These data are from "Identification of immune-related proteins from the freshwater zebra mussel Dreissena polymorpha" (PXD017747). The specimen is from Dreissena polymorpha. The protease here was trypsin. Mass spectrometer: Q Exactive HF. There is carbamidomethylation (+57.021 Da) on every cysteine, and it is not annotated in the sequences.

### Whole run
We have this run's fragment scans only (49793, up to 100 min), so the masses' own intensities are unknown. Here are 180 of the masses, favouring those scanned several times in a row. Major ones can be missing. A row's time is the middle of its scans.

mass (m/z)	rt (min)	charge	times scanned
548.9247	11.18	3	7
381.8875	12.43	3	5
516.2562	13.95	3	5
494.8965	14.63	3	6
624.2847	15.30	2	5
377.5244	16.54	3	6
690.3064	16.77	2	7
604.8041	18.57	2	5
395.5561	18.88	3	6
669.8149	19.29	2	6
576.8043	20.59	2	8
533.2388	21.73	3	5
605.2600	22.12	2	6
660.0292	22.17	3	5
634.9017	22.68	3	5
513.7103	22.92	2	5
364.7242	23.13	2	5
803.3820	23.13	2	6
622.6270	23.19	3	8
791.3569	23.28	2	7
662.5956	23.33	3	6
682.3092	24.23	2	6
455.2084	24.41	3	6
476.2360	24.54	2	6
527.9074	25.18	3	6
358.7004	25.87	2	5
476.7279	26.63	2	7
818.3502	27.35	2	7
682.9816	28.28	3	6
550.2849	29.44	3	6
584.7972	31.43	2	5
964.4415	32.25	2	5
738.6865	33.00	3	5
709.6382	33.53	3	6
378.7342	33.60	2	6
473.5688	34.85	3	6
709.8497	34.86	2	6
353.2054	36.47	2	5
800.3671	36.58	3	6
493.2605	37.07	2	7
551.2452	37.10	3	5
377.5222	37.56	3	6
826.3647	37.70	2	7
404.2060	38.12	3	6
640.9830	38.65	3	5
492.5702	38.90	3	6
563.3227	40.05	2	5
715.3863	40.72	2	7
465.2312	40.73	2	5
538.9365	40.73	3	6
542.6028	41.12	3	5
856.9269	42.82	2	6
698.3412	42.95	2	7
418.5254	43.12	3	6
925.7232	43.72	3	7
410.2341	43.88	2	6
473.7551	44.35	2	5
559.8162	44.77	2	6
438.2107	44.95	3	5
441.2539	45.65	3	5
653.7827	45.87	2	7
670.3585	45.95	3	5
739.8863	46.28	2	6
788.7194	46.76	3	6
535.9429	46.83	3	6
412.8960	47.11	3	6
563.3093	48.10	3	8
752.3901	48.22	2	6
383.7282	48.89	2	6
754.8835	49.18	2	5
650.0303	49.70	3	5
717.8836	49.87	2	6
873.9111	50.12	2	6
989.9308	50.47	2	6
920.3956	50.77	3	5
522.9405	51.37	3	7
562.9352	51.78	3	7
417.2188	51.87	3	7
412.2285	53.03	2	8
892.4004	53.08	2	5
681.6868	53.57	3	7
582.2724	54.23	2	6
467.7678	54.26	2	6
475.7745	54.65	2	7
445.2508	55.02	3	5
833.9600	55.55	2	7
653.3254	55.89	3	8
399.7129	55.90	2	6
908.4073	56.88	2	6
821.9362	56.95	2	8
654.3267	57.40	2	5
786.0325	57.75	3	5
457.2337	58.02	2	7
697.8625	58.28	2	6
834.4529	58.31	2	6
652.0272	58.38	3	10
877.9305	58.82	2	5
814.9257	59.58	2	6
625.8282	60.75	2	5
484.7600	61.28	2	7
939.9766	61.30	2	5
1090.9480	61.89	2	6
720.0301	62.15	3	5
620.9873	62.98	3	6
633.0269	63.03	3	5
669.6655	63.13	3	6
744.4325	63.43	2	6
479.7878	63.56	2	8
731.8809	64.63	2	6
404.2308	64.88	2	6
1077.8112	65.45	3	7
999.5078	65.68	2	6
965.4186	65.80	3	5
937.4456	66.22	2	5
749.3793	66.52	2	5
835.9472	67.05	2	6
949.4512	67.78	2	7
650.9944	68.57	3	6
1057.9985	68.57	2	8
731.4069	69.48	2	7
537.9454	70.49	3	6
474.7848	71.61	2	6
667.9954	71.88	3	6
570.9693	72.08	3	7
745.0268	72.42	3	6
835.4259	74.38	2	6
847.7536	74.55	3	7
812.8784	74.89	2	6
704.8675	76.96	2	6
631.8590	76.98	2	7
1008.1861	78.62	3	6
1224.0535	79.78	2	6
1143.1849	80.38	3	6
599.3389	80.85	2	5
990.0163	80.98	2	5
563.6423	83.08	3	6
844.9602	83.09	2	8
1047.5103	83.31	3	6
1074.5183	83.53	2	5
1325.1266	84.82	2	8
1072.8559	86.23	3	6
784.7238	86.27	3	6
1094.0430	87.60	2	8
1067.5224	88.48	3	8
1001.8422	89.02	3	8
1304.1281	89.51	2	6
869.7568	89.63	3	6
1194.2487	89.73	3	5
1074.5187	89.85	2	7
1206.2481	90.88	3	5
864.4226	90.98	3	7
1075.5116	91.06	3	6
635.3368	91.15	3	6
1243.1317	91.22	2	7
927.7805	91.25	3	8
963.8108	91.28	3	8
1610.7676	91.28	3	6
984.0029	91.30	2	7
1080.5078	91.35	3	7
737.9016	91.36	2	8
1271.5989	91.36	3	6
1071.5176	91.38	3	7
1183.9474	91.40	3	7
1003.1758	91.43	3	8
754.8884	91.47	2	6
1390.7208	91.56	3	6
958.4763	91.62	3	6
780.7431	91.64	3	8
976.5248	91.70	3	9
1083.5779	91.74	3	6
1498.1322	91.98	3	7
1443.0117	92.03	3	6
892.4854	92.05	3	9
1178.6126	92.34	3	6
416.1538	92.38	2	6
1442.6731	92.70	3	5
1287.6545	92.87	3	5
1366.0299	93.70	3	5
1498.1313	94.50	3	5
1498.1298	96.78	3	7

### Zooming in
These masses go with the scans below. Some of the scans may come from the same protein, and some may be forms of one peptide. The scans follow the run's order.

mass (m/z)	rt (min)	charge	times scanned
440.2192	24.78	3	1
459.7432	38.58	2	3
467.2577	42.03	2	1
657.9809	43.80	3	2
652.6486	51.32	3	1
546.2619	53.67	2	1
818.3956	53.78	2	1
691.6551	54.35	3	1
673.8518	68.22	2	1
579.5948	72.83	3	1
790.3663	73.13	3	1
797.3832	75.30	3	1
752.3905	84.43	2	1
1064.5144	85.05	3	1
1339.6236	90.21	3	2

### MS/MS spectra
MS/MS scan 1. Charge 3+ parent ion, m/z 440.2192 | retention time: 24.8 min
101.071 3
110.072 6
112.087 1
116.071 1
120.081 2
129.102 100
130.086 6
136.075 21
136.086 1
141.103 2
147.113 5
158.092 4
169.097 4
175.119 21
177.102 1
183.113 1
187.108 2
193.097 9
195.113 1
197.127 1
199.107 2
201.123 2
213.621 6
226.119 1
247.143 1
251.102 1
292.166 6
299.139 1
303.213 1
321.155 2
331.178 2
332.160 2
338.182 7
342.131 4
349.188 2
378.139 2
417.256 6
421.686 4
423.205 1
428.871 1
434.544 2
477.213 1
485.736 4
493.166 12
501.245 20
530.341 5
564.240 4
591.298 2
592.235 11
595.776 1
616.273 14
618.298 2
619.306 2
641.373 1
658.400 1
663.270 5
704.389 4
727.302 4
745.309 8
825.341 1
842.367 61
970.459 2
Explained peaks: 842.367 (y6), 136.075 (immonium Y), 175.119 (y1), 501.245 (y3), 616.273 (y4), 745.309 (y5), 338.182 (y2), 292.166 (int(YK)), 485.736 (y7++), 169.097 (b2-NH3), 421.686 (y6++), 342.131 (int(PED)), 158.092 (y1-NH3), 727.302 (y5-H2O), 434.544 (precursor-NH3+++), 349.188 (b3), 321.155 (y2-NH3), 331.178 (b3-H2O), 970.459 (y7), 332.160 (b3-NH3), 112.087 (immonium R-NH3), 825.341 (y6-NH3), 595.776 (y9++)
Candidates:
#1 KGYKPEDYYR [0.99]
From: Alpha-1,4 glucan phosphorylase (DPMN_089212, A0A9D4KVJ3)

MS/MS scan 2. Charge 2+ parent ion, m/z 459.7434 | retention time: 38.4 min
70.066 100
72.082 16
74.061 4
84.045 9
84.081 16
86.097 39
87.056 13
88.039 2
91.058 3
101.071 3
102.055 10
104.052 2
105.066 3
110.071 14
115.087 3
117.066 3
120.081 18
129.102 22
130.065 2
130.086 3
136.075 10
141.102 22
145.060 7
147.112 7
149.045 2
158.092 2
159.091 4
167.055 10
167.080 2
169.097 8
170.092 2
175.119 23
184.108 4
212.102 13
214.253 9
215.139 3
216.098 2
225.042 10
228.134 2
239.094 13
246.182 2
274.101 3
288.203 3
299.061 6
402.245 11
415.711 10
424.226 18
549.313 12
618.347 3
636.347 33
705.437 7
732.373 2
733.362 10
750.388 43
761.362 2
Explained peaks: 70.066 (immonium P), 750.388 (y6), 86.097 (immonium L/I), 636.347 (y5), 175.119 (y1), 141.102 (a2), 120.081 (immonium F), 424.226 (y7++), 212.102 (int(PN)), 87.056 (immonium N), 549.313 (y4), 402.245 (y3), 415.711 (y7-NH3++), 733.362 (y6-NH3), 169.097 (b2), 184.108 (int(PN-CO)), 288.203 (y2), 732.373 (y6-H2O), 228.134 (int(NL)), 158.092 (y1-NH3)
Candidates:
#1 APNSFNLR [0.99]
From: Alpha-1,4 glucan phosphorylase (DPMN_089212, A0A9D4KVJ3)

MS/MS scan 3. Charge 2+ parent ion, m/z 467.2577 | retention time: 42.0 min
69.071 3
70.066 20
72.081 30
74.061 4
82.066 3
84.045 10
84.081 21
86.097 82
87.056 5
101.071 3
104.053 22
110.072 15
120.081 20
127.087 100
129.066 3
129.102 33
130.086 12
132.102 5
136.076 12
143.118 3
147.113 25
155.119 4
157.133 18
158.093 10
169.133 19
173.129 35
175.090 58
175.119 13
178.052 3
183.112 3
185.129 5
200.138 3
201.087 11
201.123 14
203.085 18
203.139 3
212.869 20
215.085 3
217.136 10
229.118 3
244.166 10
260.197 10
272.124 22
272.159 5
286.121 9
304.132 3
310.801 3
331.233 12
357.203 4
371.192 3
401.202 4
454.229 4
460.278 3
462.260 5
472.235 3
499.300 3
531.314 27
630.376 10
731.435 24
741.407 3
Explained peaks: 86.097 (immonium L/I), 175.090 (a2), 173.129 (int(TV-CO)), 129.102 (y1-H2O), 72.081 (immonium V), 531.314 (y5), 147.113 (y1), 731.435 (y7), 104.053 (immonium M), 272.124 (int(AEA)), 84.081 (immonium K-NH3), 203.085 (b2), 157.133 (int(AI-CO)), 201.123 (int(TV)), 331.233 (y3), 130.086 (y1-NH3), 201.087 (int(AE)), 260.197 (y2), 630.376 (y6), 84.045 (immonium E-H2O), 286.121 (b3-H2O), 185.129 (int(AI)), 272.159 (int(TVA)), 74.061 (immonium T), 401.202 (int(TVAE)), 183.112 (int(TV-H2O)), 304.132 (b3), 460.278 (y4), 371.192 (int(VAEA))
Candidates:
#1 AMTVAEAIK [0.99]
From: formyltetrahydrofolate dehydrogenase (DPMN_000340, A0A9D4RPE9)

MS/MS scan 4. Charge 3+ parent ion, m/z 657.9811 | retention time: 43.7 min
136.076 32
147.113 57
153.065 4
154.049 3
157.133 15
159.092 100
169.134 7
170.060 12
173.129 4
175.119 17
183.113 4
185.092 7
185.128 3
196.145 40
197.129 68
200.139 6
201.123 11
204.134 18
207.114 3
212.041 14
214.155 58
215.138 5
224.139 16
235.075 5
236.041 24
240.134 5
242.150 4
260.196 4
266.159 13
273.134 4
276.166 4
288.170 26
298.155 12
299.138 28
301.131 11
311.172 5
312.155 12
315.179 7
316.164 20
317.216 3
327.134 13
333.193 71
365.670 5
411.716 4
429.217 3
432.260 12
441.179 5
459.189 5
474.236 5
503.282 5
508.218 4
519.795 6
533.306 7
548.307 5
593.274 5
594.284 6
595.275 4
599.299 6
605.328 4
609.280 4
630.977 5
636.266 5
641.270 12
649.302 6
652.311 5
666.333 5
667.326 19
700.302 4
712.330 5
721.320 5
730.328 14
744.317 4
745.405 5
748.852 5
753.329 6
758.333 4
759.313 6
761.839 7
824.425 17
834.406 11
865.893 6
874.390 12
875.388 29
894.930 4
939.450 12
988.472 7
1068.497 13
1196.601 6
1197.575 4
Explained peaks: 159.092 (immonium W), 333.193 (y2), 214.155 (a2), 147.113 (y1), 136.076 (immonium Y), 316.164 (y2-NH3), 667.326 (y11++), 824.425 (y7), 224.139 (b2-H2O), 266.159 (int(HK)), 1068.497 (y9), 432.260 (y3), 312.155 (b3-NH3), 939.450 (y8), 201.123 (int(IS)), 301.131 (int(YH)), 315.179 (y2-H2O), 533.306 (y4), 761.839 (b13-H2O++), 1196.601 (y10), 759.313 (b6-NH3), 865.893 (y14++), 748.852 (y12++), 459.189 (b4-NH3), 652.311 (precursor-NH3+++), 235.075 (int(SM[Oxidation])), 311.172 (b3-H2O), 273.134 (int(YH-CO)), 183.113 (int(IS-H2O)), 173.129 (int(IS-CO)), 758.333 (b6-H2O), 242.150 (b2)
Candidates:
#1 QISM[Oxidation]YHKEDGSFTVWK [0.75]

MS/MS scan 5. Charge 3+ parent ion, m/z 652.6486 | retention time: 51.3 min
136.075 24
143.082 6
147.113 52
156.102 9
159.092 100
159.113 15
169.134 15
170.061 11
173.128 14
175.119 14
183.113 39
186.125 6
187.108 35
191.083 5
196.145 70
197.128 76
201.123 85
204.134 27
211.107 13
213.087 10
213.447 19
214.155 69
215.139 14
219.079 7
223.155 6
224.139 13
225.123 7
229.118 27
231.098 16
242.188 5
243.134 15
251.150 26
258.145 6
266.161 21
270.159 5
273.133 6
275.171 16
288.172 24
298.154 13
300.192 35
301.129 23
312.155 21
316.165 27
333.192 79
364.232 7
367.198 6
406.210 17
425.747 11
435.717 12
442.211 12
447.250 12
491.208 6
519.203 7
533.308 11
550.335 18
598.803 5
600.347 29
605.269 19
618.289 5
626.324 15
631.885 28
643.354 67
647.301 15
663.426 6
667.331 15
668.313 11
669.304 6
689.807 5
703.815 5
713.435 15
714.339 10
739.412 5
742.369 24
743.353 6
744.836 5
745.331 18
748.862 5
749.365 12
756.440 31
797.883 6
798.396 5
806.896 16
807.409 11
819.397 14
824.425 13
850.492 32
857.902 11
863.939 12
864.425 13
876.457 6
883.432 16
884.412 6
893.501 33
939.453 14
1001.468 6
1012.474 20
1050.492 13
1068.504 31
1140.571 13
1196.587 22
Explained peaks: 159.092 (immonium W), 333.192 (y2), 214.155 (a2), 147.113 (y1), 1068.504 (y9), 316.165 (y2-NH3), 136.075 (immonium Y), 1196.587 (y10), 312.155 (b3-NH3), 605.269 (b5-H2O), 667.331 (y11++), 939.453 (y8), 224.139 (b2-H2O), 1050.492 (y9-H2O), 824.425 (y7), 435.717 (b7-H2O++), 442.211 (b4-H2O), 857.902 (y14++), 533.308 (y4), 807.409 (y7-NH3), 225.123 (b2-NH3), 519.203 (int(SMYH)), 748.862 (y12++), 598.803 (y10++), 703.815 (b12-NH3++)
Candidates:
#1 QISMYHKEDGSFTVWK [0.75]

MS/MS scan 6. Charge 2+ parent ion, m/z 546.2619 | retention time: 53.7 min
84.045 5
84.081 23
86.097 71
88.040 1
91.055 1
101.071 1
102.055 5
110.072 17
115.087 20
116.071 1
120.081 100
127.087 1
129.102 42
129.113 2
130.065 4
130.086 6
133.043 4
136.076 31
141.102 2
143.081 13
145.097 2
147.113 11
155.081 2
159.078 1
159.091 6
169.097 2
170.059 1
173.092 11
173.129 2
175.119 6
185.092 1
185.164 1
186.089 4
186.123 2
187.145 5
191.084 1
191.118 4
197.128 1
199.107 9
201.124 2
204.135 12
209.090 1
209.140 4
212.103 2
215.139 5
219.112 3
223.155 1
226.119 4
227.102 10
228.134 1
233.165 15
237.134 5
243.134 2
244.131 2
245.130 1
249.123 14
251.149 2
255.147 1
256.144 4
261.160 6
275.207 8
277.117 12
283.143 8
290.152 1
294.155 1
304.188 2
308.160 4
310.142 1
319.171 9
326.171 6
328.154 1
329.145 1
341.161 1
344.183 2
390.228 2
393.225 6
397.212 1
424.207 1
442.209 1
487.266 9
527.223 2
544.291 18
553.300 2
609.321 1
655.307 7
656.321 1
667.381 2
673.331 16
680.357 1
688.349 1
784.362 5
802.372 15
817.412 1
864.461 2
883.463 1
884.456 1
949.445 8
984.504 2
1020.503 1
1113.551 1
Explained peaks: 120.081 (immonium F), 129.102 (y1-H2O), 84.081 (immonium K-NH3), 115.087 (a2), 544.291 (y5), 673.331 (y6), 802.372 (y7), 143.081 (b2), 204.135 (y2), 147.113 (y1), 487.266 (y4), 949.445 (y8), 159.091 (immonium W), 130.086 (y1-NH3), 84.045 (immonium E-H2O), 102.055 (immonium E), 784.362 (y7-H2O), 186.123 (y2-H2O), 341.161 (int(GPW)), 290.152 (b3)
Candidates:
#1 AAFEEGPWGK [0.99]
From: formyltetrahydrofolate dehydrogenase (DPMN_000340, A0A9D4RPE9)

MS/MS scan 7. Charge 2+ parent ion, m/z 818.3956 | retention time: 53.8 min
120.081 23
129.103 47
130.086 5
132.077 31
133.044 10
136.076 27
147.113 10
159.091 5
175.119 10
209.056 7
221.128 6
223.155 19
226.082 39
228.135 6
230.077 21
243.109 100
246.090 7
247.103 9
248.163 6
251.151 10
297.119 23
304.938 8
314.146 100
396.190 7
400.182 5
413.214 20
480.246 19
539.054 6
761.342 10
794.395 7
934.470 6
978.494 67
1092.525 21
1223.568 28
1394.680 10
Explained peaks: 243.109 (b2), 314.146 (b3), 978.494 (y9), 129.103 (y1-H2O), 226.082 (b2-NH3), 1223.568 (y11), 297.119 (b3-NH3), 120.081 (immonium F), 1092.525 (y10), 413.214 (b4), 480.246 (y4), 147.113 (y1), 396.190 (b4-NH3), 246.090 (int(MN)), 794.395 (y7), 130.086 (y1-NH3), 400.182 (int(PSNT))
Candidates:
#1 NQAVMNPSNTVFDAK [0.99]
From: Heat shock protein 70 (DPMN_108424, A0A9D4K8H8)

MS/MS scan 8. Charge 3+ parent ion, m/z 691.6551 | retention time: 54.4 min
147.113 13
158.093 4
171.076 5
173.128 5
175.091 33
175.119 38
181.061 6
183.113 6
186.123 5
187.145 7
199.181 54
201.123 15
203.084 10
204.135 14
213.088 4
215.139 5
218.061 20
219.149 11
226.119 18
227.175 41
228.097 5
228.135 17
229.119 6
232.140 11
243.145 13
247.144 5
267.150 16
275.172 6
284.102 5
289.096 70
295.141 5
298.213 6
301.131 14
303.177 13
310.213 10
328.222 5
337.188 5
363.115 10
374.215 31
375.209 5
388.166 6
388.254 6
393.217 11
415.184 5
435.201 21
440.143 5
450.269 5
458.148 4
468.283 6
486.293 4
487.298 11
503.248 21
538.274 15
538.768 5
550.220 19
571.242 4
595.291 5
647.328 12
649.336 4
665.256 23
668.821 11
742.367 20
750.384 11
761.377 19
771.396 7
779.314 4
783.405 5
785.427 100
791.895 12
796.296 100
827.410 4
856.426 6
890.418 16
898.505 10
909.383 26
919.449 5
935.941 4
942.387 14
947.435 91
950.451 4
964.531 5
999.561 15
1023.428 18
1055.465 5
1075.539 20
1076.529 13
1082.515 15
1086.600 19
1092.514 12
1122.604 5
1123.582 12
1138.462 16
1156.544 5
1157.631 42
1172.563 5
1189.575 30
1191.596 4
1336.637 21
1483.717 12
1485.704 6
Explained peaks: 947.435 (y9), 289.096 (int(ACG)), 175.119 (y1), 175.091 (a2), 374.215 (y4), 1189.575 (y11), 1336.637 (y12), 742.367 (y13++), 1075.539 (y10), 761.377 (y7), 228.135 (int(GAV)), 890.418 (y8), 538.274 (y10++), 303.177 (y3), 647.328 (y6), 791.895 (y14++), 1483.717 (y13), 668.821 (y12++), 232.140 (y2), 487.298 (y5), 203.084 (b2), 363.115 (b3), 388.166 (int(NCI)), 595.291 (y11++), 1172.563 (y11-NH3), 935.941 (y17++), 827.410 (y15++), 158.093 (y1-NH3)
Candidates:
#1 MACGAVFFNKGENCIAAGR [0.99]
From: formyltetrahydrofolate dehydrogenase (DPMN_000340, A0A9D4RPE9)

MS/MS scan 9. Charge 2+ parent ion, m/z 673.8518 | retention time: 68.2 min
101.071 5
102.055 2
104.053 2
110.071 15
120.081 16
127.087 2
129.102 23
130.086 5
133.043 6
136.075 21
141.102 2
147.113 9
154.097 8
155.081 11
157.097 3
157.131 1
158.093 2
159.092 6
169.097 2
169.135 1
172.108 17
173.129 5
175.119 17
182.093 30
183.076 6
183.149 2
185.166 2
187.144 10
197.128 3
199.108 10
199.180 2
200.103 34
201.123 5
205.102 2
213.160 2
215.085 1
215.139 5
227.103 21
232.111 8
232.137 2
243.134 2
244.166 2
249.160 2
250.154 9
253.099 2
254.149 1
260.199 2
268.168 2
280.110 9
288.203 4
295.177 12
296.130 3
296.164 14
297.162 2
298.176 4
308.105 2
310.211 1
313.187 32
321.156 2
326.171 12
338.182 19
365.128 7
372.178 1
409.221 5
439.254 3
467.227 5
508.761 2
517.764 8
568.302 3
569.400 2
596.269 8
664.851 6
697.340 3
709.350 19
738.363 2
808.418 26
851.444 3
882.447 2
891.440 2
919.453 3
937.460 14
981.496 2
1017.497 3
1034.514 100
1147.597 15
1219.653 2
Explained peaks: 1034.514 (y8), 200.103 (b2), 313.187 (b3), 182.093 (b2-H2O), 808.418 (y6), 227.103 (int(PE)), 136.075 (immonium Y), 709.350 (y5), 338.182 (y2), 175.119 (y1), 172.108 (a2), 1147.597 (y9), 937.460 (y7), 296.164 (b3-NH3), 295.177 (b3-H2O), 326.171 (int(PEV)), 199.108 (int(PE-CO)), 596.269 (y4), 517.764 (y8++), 183.076 (b2-NH3), 664.851 (precursor-H2O++), 101.071 (a1), 215.139 (int(LE-CO)), 467.227 (y3), 919.453 (y7-H2O), 697.340 (int(PEVLEE)), 1017.497 (y8-NH3), 439.254 (int(LPEV)), 158.093 (y1-NH3), 102.055 (immonium E), 185.166 (int(VL-CO)), 321.156 (y2-NH3), 243.134 (int(LE)), 213.160 (int(VL)), 372.178 (int(LEE))
Candidates:
#1 QALPEVLEEYR [0.99]
From: formyltetrahydrofolate dehydrogenase (DPMN_000340, A0A9D4RPE9)

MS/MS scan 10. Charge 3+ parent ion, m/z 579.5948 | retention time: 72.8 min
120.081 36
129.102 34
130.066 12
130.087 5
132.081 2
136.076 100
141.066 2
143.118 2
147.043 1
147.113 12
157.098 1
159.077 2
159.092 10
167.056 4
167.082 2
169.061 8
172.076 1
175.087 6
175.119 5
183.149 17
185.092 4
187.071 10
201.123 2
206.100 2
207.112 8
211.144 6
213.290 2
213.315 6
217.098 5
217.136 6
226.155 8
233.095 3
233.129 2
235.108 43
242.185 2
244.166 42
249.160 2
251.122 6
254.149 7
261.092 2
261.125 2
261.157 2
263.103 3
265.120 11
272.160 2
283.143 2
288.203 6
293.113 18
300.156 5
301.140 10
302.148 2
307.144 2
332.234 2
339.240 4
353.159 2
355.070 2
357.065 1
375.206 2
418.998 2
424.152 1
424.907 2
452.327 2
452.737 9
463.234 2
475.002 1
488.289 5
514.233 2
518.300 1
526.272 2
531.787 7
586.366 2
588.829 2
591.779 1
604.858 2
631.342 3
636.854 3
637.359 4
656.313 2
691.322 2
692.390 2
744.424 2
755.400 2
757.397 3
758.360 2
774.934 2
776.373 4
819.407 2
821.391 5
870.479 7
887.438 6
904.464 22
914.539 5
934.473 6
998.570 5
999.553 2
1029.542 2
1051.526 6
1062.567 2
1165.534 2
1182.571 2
Explained peaks: 136.076 (immonium Y), 235.108 (a2), 120.081 (immonium F), 129.102 (y1-H2O), 904.464 (y7), 147.113 (y1), 452.737 (y7++), 887.438 (y7-NH3), 1051.526 (y8), 130.087 (y1-NH3), 263.103 (b2), 261.157 (y2), 1182.571 (y9), 692.390 (y5), 758.360 (int(PDRFQN)), 526.272 (y8++), 1165.534 (y9-NH3), 656.313 (y10++), 591.779 (y9++), 424.152 (int(YEM))
Candidates:
#1 DFYEMFPDRFQNK [0.99]
From: Alpha-1,4 glucan phosphorylase (DPMN_089212, A0A9D4KVJ3)
Probably co-isolated: EGIYPIKIM[Oxidation]ADLMPK/3 at m/z 578.98, with 187.071 (b2), 244.166 (y2), 300.156 (b3), 375.206 (y3), 488.289 (y4), 821.391 (y7), 914.539 (b8), 934.473 (y8), 1062.567 (y9)

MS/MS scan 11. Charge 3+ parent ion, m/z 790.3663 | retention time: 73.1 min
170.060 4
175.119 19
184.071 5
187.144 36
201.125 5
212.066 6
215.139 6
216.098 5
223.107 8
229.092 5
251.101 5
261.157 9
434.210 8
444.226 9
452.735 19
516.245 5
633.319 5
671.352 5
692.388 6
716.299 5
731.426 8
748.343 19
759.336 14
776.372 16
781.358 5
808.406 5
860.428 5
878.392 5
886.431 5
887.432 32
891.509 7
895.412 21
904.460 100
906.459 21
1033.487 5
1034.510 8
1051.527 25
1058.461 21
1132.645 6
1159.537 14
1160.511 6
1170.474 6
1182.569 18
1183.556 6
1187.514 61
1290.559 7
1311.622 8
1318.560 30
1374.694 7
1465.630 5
Relative to scan 10, the neutral mass is about 632.31 Da heavier. The peaks in common include that scan's y2, y5, y7, y7++, y8 and y9. Moved by the same mass: scan 10's b2 to 895.412 (b7 here).
Explained peaks: 904.460 (y7), 1187.514 (b9), 887.432 (y7-NH3), 1318.560 (b10), 1051.527 (y8), 1058.461 (b8), 895.412 (b7), 748.343 (b6), 452.735 (y7++), 1182.569 (y9), 444.226 (y7-NH3++), 261.157 (y2), 1311.622 (y10), 1034.510 (y8-NH3), 1290.559 (a10), 692.388 (y5), 212.066 (b2-NH3), 1170.474 (b9-NH3), 878.392 (b7-NH3), 1465.630 (b11), 216.098 (int(NT)), 633.319 (b5), 229.092 (b2)
Candidates:
#1 NNTFRDFYEMFPDRFQNK [0.99]
From: Alpha-1,4 glucan phosphorylase (DPMN_089212, A0A9D4KVJ3)

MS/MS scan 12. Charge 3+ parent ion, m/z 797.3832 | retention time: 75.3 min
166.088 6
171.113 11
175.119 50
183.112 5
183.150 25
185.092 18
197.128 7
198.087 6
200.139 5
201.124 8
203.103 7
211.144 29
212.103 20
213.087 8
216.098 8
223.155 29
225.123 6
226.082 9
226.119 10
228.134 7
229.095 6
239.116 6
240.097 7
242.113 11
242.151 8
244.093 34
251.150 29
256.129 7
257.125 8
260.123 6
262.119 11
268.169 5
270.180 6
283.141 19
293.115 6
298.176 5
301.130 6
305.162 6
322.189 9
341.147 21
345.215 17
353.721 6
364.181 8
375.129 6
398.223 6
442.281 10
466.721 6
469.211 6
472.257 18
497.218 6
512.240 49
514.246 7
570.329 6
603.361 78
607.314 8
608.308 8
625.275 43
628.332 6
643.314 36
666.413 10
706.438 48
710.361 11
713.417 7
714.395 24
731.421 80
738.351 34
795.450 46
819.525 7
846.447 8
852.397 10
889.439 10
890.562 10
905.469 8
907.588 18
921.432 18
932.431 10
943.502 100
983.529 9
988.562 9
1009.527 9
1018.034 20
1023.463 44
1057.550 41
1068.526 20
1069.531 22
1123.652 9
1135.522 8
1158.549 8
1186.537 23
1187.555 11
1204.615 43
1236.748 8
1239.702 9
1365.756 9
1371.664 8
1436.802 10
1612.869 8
Explained peaks: 943.502 (y8), 731.421 (y6), 603.361 (y5), 175.119 (y1), 512.240 (b9++), 1023.463 (b9), 625.275 (b5), 1204.615 (y10), 1057.550 (y9), 738.351 (b6), 244.093 (int(DQ)), 251.150 (b2), 223.155 (a2), 714.395 (y6-NH3), 1186.537 (b10), 341.147 (int(PDQ)), 212.103 (int(NP)), 185.092 (int(PD-CO)), 472.257 (y8++), 262.119 (int(FN)), 226.119 (int(QP)), 852.397 (b7), 322.189 (y2), 216.098 (int(DQ-CO)), 213.087 (int(PD)), 846.447 (y7), 364.181 (b3-H2O), 242.151 (int(QI)), 228.134 (int(IN)), 229.095 (int(NN)), 497.218 (b4), 305.162 (y2-NH3), 200.139 (int(IN-CO))
Candidates:
#1 HIMDQINNGYFNPDQPALFR [0.99]
From: Alpha-1,4 glucan phosphorylase (DPMN_089212, A0A9D4KVJ3)

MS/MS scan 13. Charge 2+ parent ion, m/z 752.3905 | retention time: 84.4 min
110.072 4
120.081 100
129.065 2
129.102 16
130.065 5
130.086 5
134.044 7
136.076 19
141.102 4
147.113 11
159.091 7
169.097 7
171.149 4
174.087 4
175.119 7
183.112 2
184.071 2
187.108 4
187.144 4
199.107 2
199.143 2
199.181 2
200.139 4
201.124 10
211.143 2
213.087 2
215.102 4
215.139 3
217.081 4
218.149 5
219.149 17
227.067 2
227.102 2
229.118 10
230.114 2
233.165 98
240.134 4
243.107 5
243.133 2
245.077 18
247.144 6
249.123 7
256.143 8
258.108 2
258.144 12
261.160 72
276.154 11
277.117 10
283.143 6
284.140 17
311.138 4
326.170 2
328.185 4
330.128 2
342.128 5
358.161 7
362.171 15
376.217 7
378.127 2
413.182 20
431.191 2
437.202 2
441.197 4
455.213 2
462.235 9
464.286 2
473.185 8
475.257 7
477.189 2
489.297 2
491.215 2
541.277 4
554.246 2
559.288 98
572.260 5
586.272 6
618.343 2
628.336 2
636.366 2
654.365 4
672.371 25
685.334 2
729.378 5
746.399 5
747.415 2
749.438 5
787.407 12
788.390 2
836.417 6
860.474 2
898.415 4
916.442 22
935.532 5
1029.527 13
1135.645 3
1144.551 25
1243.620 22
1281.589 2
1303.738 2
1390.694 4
Explained peaks: 120.081 (immonium F), 233.165 (a2), 559.288 (y4), 261.160 (b2), 1144.551 (y9), 672.371 (y5), 1243.620 (y10), 916.442 (y7), 413.182 (int(PWE)), 245.077 (int(ED)), 284.140 (int(PW)), 219.149 (int(FV-CO)), 129.102 (y1-H2O), 362.171 (int(FVD)), 1029.527 (y8), 258.144 (y2-H2O), 147.113 (y1), 276.154 (y2), 229.118 (int(DI)), 201.124 (int(DI-CO)), 462.235 (y3), 256.143 (int(PW-CO)), 473.185 (int(DIED)), 475.257 (b4), 358.161 (int(DIE)), 159.091 (immonium W), 247.144 (int(FV)), 130.086 (y1-NH3), 541.277 (y4-H2O), 328.185 (int(VDI)), 217.081 (int(ED-CO)), 654.365 (y5-H2O), 1390.694 (y11), 215.102 (int(VD)), 187.108 (int(VD-CO)), 215.139 (int(IE-CO)), 243.133 (int(IE)), 326.170 (int(DLP)), 211.143 (int(LP)), 227.067 (int(ED-H2O)), 455.213 (int(EDLP))
Candidates:
#1 IFVDIEDLPWEK [0.99]
From: Alpha-1,4 glucan phosphorylase (DPMN_089212, A0A9D4KVJ3)

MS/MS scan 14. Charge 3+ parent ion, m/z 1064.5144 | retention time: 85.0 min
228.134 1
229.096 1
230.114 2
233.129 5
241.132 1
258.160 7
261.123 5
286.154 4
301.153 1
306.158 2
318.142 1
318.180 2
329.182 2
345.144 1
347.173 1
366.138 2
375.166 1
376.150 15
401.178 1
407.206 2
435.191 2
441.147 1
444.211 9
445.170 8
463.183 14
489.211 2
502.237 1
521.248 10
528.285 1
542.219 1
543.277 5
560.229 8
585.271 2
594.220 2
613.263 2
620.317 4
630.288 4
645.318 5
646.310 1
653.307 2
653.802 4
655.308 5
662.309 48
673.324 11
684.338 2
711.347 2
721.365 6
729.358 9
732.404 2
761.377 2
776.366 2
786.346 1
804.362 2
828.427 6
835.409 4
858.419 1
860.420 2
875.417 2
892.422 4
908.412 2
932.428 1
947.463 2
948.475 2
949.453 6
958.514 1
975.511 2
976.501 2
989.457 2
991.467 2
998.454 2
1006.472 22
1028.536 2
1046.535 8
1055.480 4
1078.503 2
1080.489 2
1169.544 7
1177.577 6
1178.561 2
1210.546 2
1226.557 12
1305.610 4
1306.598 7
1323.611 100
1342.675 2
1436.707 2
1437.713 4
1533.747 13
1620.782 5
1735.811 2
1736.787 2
Explained peaks: 1323.611 (y12), 662.309 (y12++), 1006.472 (y9), 376.150 (int(PYD)), 463.183 (int(PYDS)), 1533.747 (y14), 1226.557 (y11), 521.248 (y4), 729.358 (b6), 444.211 (int(VDTQ)), 1046.535 (b9), 1169.544 (y10), 1306.598 (y12-NH3), 258.160 (a2), 828.427 (b7), 721.365 (y6), 949.453 (y8), 1620.782 (y15), 233.129 (int(PY-CO)), 261.123 (int(PY)), 630.288 (b5), 835.409 (y7), 620.317 (y5), 286.154 (b2), 653.802 (y12-NH3++), 1305.610 (y12-H2O), 1437.713 (y13 13C), 306.158 (y2), 989.457 (y9-NH3), 329.182 (int(TQV)), 1436.707 (y13), 407.206 (y3), 998.454 (y18++), 230.114 (int(TQ)), 318.180 (int(VFA)), 711.347 (b6-H2O), 585.271 (y10++), 613.263 (b5-NH3), 653.307 (y12-H2O++), 489.211 (int(PGYGN)), 1735.811 (y16), 528.285 (int(PIPGY)), 932.428 (y8-NH3), 375.166 (int(PGYG)), 401.178 (b3), 228.134 (int(QV)), 318.142 (int(PGY))
Candidates:
#1 WVDTQVVFAM[Oxidation]PYDSPIPGYGNNTVNTMR isolated at M+3 [0.85]
From: Alpha-1,4 glucan phosphorylase (DPMN_089212, A0A9D4KVJ3)

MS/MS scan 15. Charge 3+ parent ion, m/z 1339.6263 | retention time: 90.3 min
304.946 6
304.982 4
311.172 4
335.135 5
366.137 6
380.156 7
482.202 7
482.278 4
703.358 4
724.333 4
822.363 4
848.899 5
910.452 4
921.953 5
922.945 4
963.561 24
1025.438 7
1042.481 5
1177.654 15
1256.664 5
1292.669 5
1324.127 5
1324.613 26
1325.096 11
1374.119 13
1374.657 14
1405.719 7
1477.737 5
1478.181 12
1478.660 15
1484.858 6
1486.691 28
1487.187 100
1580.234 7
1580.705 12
Explained peaks: none made
Candidates: no reliable match

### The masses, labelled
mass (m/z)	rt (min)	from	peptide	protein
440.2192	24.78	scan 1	KGYKPEDYYR	Alpha-1,4 glucan phosphorylase (A0A9D4KVJ3)
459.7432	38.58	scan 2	APNSFNLR	Alpha-1,4 glucan phosphorylase (A0A9D4KVJ3)
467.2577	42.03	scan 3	AMTVAEAIK	formyltetrahydrofolate dehydrogenase (A0A9D4RPE9)
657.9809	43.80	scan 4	QISM[Oxidation]YHKEDGSFTVWK (uncertain)	-
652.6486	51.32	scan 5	QISMYHKEDGSFTVWK (uncertain)	-
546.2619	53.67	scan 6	AAFEEGPWGK	formyltetrahydrofolate dehydrogenase (A0A9D4RPE9)
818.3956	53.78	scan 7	NQAVMNPSNTVFDAK	Heat shock protein 70 (A0A9D4K8H8)
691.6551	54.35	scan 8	MACGAVFFNKGENCIAAGR	formyltetrahydrofolate dehydrogenase (A0A9D4RPE9)
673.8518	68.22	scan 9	QALPEVLEEYR	formyltetrahydrofolate dehydrogenase (A0A9D4RPE9)
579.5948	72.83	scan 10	DFYEMFPDRFQNK	Alpha-1,4 glucan phosphorylase (A0A9D4KVJ3)
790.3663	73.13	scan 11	NNTFRDFYEMFPDRFQNK	Alpha-1,4 glucan phosphorylase (A0A9D4KVJ3)
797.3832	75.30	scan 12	HIMDQINNGYFNPDQPALFR	Alpha-1,4 glucan phosphorylase (A0A9D4KVJ3)
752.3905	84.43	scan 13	IFVDIEDLPWEK	Alpha-1,4 glucan phosphorylase (A0A9D4KVJ3)
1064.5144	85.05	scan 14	WVDTQVVFAM[Oxidation]PYDSPIPGYGNNTVNTMR isolated at M+3	Alpha-1,4 glucan phosphorylase (A0A9D4KVJ3)
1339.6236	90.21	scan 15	not assigned	-

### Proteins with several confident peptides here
- Scans 1, 2, 10, 11, 12, 13 and 14: 7 peptides of Alpha-1,4 glucan phosphorylase (DPMN_089212, A0A9D4KVJ3). These scans cover residues 219-246, 252-259, 356-367, 469-486, 728-737 and 744-763 of its 773 residues.
- Scans 3, 6, 8 and 9: 4 peptides of formyltetrahydrofolate dehydrogenase (DPMN_000340, A0A9D4RPE9). These scans cover residues 343-353, 747-756, 971-989 and 1123-1131 of its 1181 residues.